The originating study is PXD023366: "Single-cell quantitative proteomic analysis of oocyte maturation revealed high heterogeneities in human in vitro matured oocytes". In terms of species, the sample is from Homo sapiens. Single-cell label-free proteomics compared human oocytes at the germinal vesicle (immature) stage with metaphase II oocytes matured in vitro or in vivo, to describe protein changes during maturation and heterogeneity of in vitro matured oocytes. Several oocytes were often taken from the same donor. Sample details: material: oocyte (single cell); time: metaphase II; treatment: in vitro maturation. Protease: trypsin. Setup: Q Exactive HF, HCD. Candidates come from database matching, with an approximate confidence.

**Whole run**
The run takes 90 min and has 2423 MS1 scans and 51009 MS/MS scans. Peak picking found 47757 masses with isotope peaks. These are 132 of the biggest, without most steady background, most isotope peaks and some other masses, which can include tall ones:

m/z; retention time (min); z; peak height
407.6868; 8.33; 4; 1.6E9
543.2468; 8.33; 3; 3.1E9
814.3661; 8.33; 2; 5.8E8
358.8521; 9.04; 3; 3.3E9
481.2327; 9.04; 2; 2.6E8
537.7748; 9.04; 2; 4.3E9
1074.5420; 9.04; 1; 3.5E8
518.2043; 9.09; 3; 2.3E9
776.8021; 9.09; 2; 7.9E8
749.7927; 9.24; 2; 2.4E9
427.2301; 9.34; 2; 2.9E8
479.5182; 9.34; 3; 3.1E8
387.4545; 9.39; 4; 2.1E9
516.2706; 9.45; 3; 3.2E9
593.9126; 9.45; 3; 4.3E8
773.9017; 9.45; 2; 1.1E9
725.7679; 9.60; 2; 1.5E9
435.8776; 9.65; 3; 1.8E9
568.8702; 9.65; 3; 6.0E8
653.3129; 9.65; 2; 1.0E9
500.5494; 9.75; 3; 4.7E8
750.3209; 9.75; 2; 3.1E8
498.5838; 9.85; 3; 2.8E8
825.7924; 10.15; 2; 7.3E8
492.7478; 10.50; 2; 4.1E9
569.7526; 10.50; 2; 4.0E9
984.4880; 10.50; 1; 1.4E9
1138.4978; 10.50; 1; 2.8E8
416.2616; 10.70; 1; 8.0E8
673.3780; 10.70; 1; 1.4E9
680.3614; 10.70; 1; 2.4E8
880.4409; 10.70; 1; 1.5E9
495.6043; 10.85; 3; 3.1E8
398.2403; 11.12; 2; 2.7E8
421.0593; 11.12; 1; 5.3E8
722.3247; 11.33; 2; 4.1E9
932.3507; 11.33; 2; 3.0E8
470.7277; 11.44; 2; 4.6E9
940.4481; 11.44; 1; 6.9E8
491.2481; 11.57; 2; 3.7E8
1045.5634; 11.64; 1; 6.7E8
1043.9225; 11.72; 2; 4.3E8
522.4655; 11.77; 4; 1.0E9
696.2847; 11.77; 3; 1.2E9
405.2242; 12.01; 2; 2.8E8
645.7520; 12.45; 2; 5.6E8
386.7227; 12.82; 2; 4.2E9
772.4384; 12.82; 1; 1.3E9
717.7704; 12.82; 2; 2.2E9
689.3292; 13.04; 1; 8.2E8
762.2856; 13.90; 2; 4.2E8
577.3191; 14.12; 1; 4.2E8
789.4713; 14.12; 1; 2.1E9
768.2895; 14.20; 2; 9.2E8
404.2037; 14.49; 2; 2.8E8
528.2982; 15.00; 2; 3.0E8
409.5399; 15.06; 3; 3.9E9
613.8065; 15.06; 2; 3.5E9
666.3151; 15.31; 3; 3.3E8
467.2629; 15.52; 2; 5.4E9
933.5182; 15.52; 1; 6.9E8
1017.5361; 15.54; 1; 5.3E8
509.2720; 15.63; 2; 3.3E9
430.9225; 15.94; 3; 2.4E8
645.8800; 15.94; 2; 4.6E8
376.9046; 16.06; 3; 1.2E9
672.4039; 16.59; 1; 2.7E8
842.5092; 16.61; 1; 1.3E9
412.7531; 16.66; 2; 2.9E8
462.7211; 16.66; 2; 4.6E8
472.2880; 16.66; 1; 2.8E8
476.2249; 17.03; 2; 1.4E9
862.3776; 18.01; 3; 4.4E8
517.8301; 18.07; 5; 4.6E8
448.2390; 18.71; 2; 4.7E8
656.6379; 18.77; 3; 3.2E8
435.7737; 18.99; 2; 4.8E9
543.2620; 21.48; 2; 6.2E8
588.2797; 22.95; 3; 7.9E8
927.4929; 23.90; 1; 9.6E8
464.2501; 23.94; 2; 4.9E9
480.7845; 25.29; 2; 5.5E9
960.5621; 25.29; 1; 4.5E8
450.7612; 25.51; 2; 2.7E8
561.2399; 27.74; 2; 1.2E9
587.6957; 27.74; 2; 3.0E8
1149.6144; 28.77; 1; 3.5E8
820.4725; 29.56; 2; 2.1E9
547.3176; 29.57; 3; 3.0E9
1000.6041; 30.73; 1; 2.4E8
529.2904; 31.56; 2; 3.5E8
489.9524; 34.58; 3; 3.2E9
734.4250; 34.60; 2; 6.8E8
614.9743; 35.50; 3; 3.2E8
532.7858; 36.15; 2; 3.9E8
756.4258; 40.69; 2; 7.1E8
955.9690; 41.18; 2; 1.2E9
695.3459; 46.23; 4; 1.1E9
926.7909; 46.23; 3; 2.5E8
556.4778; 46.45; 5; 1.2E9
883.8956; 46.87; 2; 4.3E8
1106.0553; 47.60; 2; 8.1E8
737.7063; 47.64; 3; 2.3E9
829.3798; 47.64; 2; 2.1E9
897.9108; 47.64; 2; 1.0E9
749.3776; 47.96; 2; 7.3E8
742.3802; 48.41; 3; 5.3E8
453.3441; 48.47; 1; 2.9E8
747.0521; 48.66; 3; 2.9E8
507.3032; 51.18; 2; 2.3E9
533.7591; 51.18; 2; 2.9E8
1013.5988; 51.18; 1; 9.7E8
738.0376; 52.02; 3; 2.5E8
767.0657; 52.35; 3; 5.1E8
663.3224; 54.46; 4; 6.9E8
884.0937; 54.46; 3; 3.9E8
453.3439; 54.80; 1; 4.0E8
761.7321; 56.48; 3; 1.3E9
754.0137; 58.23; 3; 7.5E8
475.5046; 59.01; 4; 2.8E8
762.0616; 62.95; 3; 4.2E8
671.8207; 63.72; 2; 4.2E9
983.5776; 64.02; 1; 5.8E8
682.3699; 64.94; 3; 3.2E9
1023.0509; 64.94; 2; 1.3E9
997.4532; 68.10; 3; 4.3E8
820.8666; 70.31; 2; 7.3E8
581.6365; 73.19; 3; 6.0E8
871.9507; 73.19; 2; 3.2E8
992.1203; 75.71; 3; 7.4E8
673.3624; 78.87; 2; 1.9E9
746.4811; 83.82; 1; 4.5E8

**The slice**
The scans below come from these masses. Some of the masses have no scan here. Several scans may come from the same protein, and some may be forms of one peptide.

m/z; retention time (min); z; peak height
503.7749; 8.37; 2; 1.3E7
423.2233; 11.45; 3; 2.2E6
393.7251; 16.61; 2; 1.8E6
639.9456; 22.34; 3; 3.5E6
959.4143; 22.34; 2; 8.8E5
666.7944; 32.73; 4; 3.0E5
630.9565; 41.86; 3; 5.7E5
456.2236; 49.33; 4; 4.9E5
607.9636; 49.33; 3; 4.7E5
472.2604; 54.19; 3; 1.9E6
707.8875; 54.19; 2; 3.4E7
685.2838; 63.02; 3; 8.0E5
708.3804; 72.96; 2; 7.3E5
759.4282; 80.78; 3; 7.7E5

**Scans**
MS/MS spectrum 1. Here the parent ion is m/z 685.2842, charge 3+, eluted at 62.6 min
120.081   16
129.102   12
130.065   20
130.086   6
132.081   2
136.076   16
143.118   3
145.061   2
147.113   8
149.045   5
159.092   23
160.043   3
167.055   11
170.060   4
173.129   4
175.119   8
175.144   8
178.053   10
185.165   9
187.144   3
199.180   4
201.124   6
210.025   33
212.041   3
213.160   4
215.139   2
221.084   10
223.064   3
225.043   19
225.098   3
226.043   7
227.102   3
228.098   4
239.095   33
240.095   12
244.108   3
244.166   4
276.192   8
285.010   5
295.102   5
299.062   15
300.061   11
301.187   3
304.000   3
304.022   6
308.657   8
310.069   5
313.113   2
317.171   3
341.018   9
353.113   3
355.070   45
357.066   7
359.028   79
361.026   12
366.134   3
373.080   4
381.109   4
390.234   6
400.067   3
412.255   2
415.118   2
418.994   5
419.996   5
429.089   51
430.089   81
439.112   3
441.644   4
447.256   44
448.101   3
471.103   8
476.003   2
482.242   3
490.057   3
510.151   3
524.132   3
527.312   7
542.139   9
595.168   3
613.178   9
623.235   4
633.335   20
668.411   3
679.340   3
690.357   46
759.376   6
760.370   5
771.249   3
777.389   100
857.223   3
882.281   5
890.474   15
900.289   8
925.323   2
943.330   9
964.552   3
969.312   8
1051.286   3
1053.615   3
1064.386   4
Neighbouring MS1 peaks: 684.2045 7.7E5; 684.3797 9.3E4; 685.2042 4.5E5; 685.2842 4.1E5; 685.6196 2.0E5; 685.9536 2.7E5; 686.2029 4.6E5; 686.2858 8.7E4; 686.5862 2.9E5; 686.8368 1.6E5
Peak labels: none made
Candidates, best first: not identified

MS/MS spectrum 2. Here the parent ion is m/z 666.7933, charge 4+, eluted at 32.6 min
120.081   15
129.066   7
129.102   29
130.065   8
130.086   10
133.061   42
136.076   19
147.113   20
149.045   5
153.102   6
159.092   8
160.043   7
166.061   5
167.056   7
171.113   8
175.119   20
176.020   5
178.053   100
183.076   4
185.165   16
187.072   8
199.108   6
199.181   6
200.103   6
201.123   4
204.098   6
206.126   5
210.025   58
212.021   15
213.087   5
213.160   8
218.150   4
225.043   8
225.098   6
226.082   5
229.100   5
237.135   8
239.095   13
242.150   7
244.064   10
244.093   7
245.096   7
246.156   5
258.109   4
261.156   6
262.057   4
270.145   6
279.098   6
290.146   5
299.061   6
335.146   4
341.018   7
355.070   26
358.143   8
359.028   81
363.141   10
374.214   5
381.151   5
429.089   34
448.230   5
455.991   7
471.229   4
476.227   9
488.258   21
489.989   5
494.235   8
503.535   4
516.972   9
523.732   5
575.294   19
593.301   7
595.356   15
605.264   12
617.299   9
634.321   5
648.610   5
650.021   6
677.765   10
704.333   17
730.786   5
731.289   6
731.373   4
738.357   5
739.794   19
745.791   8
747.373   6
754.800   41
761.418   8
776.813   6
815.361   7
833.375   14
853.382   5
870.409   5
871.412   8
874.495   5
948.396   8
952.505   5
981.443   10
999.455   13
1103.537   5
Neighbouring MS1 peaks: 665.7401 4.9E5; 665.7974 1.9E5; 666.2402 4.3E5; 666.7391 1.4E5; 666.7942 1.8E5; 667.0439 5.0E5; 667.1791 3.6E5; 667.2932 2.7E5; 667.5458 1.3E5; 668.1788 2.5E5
Peak labels: y1 +R = 175.12; y2 +A = 246.16; y3 +Q = 374.21; y4 +N = 488.26; y5 +E = 617.30; y6 +S = 704.33; y7 +E = 833.38; y12(2+) = 677.77; y14(2+) +PT = 776.81; b2 +EG = 187.07; b3 +G = 244.09; b4 +H = 381.15; b5 +I = 494.24; b6 +V = 593.30; b9 +YDQ = 999.46; y4-NH3 = 471.23; y7-H2O = 815.36; b3-H2O = 226.08; b4-H2O = 363.14; b5-H2O = 476.23; b6-H2O = 575.29; b7-H2O = 738.36; b8-H2O = 853.38; b9-H2O = 981.44; Y immonium = 136.08
Candidates, best first:
* EGGHIVYDQLPTPSSPDESENQAR, carrying a calcium ion in place of two protons (+37.947 Da) at an undetermined site (0.90)
Protein: Arginase-2, mitochondrial (ARG2, P78540)

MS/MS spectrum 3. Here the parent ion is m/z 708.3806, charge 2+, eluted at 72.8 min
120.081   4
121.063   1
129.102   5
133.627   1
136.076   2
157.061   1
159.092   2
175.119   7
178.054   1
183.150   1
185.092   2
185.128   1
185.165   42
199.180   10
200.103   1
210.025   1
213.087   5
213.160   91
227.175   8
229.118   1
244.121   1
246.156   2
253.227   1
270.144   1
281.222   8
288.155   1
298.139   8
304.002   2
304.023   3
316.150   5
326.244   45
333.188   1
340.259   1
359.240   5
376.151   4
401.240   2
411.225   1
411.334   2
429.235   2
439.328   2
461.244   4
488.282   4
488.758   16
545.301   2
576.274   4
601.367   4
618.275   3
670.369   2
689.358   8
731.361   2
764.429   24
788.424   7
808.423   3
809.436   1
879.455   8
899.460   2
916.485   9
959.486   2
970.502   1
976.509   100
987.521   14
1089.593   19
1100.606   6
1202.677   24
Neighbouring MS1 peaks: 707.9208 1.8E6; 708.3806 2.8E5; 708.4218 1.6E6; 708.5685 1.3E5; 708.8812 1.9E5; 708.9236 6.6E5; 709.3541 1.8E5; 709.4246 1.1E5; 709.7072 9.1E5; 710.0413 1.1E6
Peak labels: y1 +R = 175.12; y2 +A = 246.16; y3 +S = 333.19; y4 +Q = 461.24; y5 +D = 576.27; y6 +L = 689.36; y7 +V = 788.42; y8 +Q = 916.49; y9 +A = 987.52; y10 +L = 1100.61; b3 +N(deam)SI = 316.15; b4 +L = 429.24; y8-NH3 = 899.46; y9-NH3 = 970.50; b3-H2O = 298.14; b4-H2O = 411.23; a3 = 288.16; a4 = 401.24
Candidates, best first:
* N(deam)SILAQVLDQSAR (0.85)
* another sequence or form (0.15)
Protein: Programmed cell death protein 5 (PDCD5, O14737)

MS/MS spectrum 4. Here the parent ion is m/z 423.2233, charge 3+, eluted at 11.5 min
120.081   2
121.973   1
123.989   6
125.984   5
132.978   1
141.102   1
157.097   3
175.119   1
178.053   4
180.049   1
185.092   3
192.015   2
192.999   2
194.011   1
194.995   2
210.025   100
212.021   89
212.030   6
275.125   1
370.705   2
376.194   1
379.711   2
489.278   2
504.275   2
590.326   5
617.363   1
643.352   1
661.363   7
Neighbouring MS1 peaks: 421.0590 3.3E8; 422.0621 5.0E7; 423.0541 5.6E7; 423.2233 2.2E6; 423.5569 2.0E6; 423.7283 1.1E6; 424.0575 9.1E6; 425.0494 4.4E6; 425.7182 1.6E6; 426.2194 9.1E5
Peak labels: y1 +R = 175.12; y4 +ESI = 504.28; y5 +L = 617.36; b2 +HH = 275.13; F immonium = 120.08
Candidates, best first:
* HHQTFLESIR (0.90)
Protein: ATPase family AAA domain-containing protein 3C (ATAD3C, Q5T2N8)

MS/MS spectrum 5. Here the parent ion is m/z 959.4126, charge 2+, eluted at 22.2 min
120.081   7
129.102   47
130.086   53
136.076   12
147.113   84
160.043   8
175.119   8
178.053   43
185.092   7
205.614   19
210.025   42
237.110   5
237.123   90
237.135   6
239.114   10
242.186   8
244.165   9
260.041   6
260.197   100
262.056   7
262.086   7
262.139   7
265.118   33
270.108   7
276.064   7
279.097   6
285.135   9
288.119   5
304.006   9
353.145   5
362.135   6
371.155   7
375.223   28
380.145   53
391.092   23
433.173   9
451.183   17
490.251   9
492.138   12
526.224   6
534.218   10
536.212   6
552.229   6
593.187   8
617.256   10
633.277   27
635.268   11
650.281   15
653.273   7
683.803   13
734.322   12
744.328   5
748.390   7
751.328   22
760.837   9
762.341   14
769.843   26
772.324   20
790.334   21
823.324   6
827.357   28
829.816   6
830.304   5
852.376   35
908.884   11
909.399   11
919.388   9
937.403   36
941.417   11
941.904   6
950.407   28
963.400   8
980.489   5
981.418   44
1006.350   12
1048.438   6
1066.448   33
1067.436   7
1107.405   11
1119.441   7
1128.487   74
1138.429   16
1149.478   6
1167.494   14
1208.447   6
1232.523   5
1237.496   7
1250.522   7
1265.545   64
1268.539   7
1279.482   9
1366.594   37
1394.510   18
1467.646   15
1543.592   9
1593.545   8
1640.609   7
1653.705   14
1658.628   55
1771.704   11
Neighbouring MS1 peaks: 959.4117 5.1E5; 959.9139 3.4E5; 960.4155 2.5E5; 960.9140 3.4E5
Peak labels: y1 +K = 147.11; y2 +I = 260.20; y3 +D = 375.22; y4 +D = 490.25; y5 +C(cam) = 650.28; y6 +T = 751.33; y7 +T = 852.38; y8 +E = 981.42; y9 +F = 1128.49; y10 +H = 1265.55; y10(2+) = 633.28; y11 +T = 1366.59; y11(2+) = 683.80; y12 +T = 1467.65; y12(2+) = 734.32; y13(2+) +A = 769.84; y14 +D = 1653.71; y14(2+) = 827.36; y15(2+) +Y = 908.88; b2 +TY = 265.12; b3 +D = 380.15; b4 +A = 451.18; b5 +T = 552.23; b6 +T = 653.27; b7 +H = 790.33; b8 +F = 937.40; b9 +E = 1066.45; b10 +T = 1167.49; b11 +T = 1268.54; b13 +C(cam)D = 1543.59; b14 +D = 1658.63; b14(2+) = 829.82; b15 +I = 1771.70; y1-H2O = 129.10; y1-NH3 = 130.09; y2-H2O = 242.19; y8-H2O = 963.40; y13-H2O(2+) = 760.84; b3-H2O = 362.14; b4-H2O = 433.17; b5-H2O = 534.22; b6-H2O = 635.27; b7-H2O = 772.32; b8-H2O = 919.39; b9-H2O = 1048.44; b10-H2O = 1149.48; b11-H2O = 1250.52; b14-H2O = 1640.61; a2 = 237.12; a7 = 762.34; precursor-H2O(2+) = 950.41; int TH = 239.11; int TC(cam) = 262.09; int DAT-H2O = 270.11; int C(cam)D = 276.06; int YD = 279.10; int HF = 285.14; int DAT = 288.12; int C(cam)DD = 391.09; int TC(cam)DD = 492.14; F immonium = 120.08; Y immonium = 136.08
Candidates, best first:
* TYDATTHFETTC(cam)DDIK (0.99)
Protein: Rab GDP dissociation inhibitor beta (GDI2, P50395)

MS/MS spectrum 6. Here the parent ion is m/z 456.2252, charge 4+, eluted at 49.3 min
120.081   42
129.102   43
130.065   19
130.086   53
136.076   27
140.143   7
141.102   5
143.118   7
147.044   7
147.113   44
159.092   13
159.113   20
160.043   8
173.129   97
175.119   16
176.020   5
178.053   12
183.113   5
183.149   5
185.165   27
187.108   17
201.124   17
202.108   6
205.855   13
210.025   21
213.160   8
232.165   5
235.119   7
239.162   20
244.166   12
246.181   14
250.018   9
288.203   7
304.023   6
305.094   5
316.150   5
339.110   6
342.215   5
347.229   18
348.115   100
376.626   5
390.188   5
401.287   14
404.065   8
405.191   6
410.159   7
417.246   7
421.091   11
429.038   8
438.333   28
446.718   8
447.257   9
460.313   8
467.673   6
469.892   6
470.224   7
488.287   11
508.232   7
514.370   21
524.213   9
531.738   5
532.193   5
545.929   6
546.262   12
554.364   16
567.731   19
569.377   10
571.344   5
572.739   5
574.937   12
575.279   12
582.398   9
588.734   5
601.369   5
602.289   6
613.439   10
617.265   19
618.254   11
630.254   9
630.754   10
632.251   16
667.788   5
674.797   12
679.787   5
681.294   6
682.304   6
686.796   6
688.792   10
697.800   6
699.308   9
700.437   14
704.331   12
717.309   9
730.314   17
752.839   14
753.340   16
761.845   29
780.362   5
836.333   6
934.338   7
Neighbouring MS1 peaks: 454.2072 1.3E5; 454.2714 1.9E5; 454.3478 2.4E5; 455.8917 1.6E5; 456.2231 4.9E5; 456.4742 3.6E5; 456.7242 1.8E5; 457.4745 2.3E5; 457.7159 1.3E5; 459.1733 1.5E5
Peak labels: y1 +K = 147.11; y2 +V = 246.18; y3 +T = 347.23; y4 +L = 460.31; y12(2+) = 704.33; y12(3+) = 469.89; y13(2+) +D = 761.85; y13(3+) = 508.23; y14(3+) +L = 545.93; y15(3+) +S = 574.94; b2 +VS = 187.11; b11(2+) = 617.27; y1-H2O = 129.10; y1-NH3 = 130.09; y5-H2O = 571.34; y8-H2O(2+) = 446.72; y13-H2O(2+) = 752.84; y13-NH3(2+) = 753.34; a2 = 159.11; int SLD = 316.15; F immonium = 120.08; y12(3+) isotope = 470.22; y14(3+) isotope = 546.26
Candidates, best first:
* VSLDVNHFAPDELTVK with a potassium ion in place of a proton (+37.956 Da) (unlocalised) (0.90)
Protein: Heat shock protein beta-1 (HSPB1, P04792)

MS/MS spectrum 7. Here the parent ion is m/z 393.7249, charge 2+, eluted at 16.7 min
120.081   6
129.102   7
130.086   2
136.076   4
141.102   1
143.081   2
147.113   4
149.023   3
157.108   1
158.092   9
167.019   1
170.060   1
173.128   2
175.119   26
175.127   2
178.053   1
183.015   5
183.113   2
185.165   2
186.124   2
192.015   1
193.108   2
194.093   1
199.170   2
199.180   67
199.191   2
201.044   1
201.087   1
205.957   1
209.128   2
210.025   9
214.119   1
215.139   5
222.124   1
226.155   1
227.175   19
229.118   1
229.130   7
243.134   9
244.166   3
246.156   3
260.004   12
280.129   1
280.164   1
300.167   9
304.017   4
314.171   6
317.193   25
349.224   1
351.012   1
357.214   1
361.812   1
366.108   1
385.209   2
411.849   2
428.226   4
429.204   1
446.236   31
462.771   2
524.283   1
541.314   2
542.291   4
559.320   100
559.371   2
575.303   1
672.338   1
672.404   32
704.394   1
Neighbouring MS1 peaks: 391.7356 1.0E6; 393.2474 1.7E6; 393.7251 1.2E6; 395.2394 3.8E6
Peak labels: y1 +K = 147.11; y2 +P = 244.17; b2 +EL = 243.13; b3 +A = 314.17; y1-H2O = 129.10; y1-NH3 = 130.09; y2-H2O = 226.16; a2 = 215.14
Candidates, best first:
* ELADLPK with an M+1 precursor (0.60)
* AIEDLPK with an M+1 precursor (0.05)
* another sequence or form (0.35)
The fragments do not clearly separate these candidates.
Protein: U3 small nucleolar RNA-associated protein 14 homolog A (UTP14A, Q9BVJ6) (or a close relative), if the peptide is right

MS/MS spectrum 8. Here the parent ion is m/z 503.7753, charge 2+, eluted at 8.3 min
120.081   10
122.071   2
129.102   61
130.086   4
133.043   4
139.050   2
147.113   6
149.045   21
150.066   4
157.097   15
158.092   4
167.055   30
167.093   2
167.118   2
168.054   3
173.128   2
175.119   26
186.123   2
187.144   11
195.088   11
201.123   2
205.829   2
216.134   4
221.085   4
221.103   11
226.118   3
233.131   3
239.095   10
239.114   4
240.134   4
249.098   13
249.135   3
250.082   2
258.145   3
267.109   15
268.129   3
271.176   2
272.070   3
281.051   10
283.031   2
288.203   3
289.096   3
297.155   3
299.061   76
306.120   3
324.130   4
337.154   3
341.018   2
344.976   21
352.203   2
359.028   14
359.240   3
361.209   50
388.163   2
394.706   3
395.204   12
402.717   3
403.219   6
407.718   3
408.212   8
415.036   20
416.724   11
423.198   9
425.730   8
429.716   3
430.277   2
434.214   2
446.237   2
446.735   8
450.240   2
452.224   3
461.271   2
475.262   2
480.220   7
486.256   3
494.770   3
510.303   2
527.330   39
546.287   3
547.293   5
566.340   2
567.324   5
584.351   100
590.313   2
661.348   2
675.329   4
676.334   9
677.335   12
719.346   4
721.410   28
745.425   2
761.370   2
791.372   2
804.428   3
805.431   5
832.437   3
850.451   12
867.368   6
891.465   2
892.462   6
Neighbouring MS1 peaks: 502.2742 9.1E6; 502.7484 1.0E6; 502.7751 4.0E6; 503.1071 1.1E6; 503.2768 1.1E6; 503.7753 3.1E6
Peak labels: y1 +R = 175.12; y2 +I = 288.20; y3 +A = 359.24; y4 +A = 430.28; y5 +P = 527.33; y6 +G = 584.35; y7 +H = 721.41; y7(2+) = 361.21; y8 +E = 850.45; y8(2+) = 425.73; y9(2+) +V = 475.26; b2 +GV = 157.10; b4 +EH = 423.20; b5 +G = 480.22; b8 +PAA = 719.35; b9 +I = 832.44; y1-NH3 = 158.09; y2-NH3 = 271.18; y5-NH3 = 510.30; y6-NH3 = 567.32; b3-H2O = 268.13; b9-H2O(2+) = 407.72; a2 = 129.10; a3 = 258.15; a4 = 395.20; a5 = 452.22; precursor-H2O(2+) = 494.77; int HG-CO = 167.09; int HG = 195.09; int GPA = 226.12; int EH-CO = 239.11; int PAA = 240.13; int EH-H2O = 249.10; int EH = 267.11; int GPAA = 297.16; int EHG-H2O = 306.12; int EHG = 324.13
Candidates, best first:
* GVEHGPAAIR (0.99)
Protein: Arginase-2, mitochondrial (ARG2, P78540)

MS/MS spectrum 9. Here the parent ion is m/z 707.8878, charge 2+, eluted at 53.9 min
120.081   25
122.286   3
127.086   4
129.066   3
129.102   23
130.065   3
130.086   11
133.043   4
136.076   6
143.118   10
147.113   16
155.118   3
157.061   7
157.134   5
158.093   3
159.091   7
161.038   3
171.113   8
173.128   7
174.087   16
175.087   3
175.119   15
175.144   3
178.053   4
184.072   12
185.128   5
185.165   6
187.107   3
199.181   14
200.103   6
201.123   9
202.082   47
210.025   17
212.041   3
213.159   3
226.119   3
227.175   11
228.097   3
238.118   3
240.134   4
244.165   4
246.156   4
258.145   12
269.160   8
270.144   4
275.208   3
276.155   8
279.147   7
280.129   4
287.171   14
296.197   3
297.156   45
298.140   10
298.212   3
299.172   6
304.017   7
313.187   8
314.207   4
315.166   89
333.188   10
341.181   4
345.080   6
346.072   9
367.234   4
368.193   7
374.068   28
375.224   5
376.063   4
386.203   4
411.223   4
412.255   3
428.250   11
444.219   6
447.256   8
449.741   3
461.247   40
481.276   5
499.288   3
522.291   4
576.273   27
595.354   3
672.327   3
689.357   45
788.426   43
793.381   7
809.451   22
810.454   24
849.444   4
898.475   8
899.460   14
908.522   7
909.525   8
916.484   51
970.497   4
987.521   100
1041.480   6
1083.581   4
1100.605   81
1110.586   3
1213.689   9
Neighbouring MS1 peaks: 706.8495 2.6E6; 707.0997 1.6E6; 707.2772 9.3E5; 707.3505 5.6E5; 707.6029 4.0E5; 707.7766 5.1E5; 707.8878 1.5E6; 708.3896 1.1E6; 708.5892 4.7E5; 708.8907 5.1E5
Compared with scan 3, this peptide measures about 0.99 Da lighter. The peaks in common include scan 3's y3, y4, y5, y6, y7, y8, y9 and y10. Shifted by that mass: that scan's b3 to 315.17, b4 to 428.25.
Peak labels: y1 +R = 175.12; y2 +A = 246.16; y3 +S = 333.19; y4 +Q = 461.25; y5 +D = 576.27; y6 +L = 689.36; y7 +V = 788.43; y8 +Q = 916.48; y9 +A = 987.52; y10 +L = 1100.61; y11 +I = 1213.69; b2 +NS = 202.08; b3 +I = 315.17; b4 +L = 428.25; b5 +A = 499.29; y1-NH3 = 158.09; y4-NH3 = 444.22; y6-NH3 = 672.33; y7-NH3(2+) = 386.20; y8-H2O = 898.48; y8-NH3 = 899.46; y8-H2O(2+) = 449.74; y9-NH3 = 970.50; y10-NH3 = 1083.58; b2-H2O = 184.07; b3-H2O = 297.16; b3-NH3 = 298.14; b4-NH3 = 411.22; b5-H2O = 481.28; a2 = 174.09; a3 = 287.17; int LA-CO = 157.13; int SI-CO = 173.13; int LA = 185.13; int VL-CO = 185.17; int IL-CO = 199.18; int AQ = 200.10; int SI = 201.12; int VL = 213.16; int IL = 227.18; int SIL-H2O = 296.20; int ILA = 298.21; int AQV = 299.17; int LAQ = 313.19; int SIL = 314.21; int LAQV = 412.26
Candidates, best first:
* NSILAQVLDQSAR (0.99)
Protein: Programmed cell death protein 5 (PDCD5, O14737)

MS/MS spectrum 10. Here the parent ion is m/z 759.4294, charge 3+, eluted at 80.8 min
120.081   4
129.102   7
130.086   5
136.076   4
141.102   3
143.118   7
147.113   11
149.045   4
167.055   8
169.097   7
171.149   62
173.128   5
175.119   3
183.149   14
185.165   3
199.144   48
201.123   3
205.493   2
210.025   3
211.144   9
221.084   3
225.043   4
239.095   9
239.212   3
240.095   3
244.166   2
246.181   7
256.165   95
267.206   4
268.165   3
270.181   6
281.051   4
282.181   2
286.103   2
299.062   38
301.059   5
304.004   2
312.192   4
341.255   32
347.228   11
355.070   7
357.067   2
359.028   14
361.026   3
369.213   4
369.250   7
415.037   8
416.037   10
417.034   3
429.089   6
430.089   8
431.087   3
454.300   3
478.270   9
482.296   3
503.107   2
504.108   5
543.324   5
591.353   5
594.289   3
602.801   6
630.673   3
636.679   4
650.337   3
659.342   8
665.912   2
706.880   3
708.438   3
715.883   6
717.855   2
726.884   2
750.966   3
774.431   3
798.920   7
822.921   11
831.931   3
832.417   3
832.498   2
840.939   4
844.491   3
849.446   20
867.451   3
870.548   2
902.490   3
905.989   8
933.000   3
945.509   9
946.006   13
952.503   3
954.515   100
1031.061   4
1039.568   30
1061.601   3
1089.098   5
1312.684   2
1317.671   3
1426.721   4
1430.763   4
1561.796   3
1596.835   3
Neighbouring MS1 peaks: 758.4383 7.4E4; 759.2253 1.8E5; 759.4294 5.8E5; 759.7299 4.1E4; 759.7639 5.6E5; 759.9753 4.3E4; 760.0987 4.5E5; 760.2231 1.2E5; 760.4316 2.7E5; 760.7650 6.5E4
Peak labels: none made
Candidates, best first: not identified

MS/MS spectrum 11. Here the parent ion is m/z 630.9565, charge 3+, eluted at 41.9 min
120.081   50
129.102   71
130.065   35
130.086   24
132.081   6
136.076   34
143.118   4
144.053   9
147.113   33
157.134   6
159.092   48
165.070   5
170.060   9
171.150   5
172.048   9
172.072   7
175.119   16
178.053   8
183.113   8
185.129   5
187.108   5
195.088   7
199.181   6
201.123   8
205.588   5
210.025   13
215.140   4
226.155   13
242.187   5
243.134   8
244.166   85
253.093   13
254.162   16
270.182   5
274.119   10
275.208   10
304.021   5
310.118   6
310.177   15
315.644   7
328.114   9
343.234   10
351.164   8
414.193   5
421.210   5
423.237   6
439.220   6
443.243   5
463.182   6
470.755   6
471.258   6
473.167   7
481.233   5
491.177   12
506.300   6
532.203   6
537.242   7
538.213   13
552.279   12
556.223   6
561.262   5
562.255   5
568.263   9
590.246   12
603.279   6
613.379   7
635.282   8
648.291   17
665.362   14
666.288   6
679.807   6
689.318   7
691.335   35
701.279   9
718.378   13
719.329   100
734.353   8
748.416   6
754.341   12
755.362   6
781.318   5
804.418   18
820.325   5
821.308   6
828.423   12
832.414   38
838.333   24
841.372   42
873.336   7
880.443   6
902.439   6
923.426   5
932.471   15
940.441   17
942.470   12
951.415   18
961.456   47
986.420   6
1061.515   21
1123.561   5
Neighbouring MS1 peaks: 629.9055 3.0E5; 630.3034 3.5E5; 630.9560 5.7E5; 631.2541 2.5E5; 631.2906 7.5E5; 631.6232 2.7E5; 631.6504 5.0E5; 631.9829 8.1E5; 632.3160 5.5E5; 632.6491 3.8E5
Peak labels: y1 +K = 147.11; y2 +Y = 310.18; y3 +E = 439.22; y4 +E = 568.26; y5 +W = 754.34; y6 +S = 841.37; y7 +V = 940.44; b2 +GH = 195.09; b3 +D = 310.12; b5 +LN = 537.24; b6 +E = 666.29; b7 +D = 781.32; b8 +G = 838.33; b9 +L = 951.42; y1-H2O = 129.10; y1-NH3 = 130.09; y3-H2O = 421.21; b8-H2O = 820.33; b8-NH3 = 821.31; a9 = 923.43; int GLV = 270.18; int SWEE = 532.20; Y immonium = 136.08; W immonium = 159.09
Candidates, best first:
* GHDLNEDGLVSWEEYK (0.99)
Protein: Calumenin (CALU, O43852)
Likely interfering peptide: GNFNYIEFTR (2+), giving b2 = 172.07; y1 = 175.12; y3 = 423.24; y4 = 552.28; y5 = 665.36; y6 = 828.42; y7 = 942.47

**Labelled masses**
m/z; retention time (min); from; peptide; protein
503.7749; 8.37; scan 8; GVEHGPAAIR; ARG2
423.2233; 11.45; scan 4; HHQTFLESIR; ATAD3C
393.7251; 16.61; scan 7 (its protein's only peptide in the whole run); ELADLPK with an M+1 precursor (uncertain); UTP14A (or a close relative), if the peptide is right (rests on one peptide)
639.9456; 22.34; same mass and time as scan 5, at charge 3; TYDATTHFETTC(cam)DDIK; GDI2
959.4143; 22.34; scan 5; TYDATTHFETTC(cam)DDIK; GDI2
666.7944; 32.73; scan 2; EGGHIVYDQLPTPSSPDESENQAR plus a calcium ion in place of two protons (+37.947 Da), site not determined; ARG2
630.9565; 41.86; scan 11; GHDLNEDGLVSWEEYK; CALU
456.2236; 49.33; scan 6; VSLDVNHFAPDELTVK plus a potassium ion in place of a proton (+37.956 Da), site not determined; HSPB1
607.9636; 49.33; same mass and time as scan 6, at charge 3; VSLDVNHFAPDELTVK with a potassium ion in place of a proton (+37.956 Da) (unlocalised); HSPB1
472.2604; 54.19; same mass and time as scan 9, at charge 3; NSILAQVLDQSAR; PDCD5
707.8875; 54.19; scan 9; NSILAQVLDQSAR; PDCD5
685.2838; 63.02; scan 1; unknown; -
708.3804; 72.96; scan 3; N(deam)SILAQVLDQSAR; PDCD5
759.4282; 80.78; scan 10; unknown; -

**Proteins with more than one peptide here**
- Scans 2 and 8: 2 peptides of Arginase-2, mitochondrial (ARG2, P78540). These scans cover residues 41-50 and 328-351 of its 354 residues.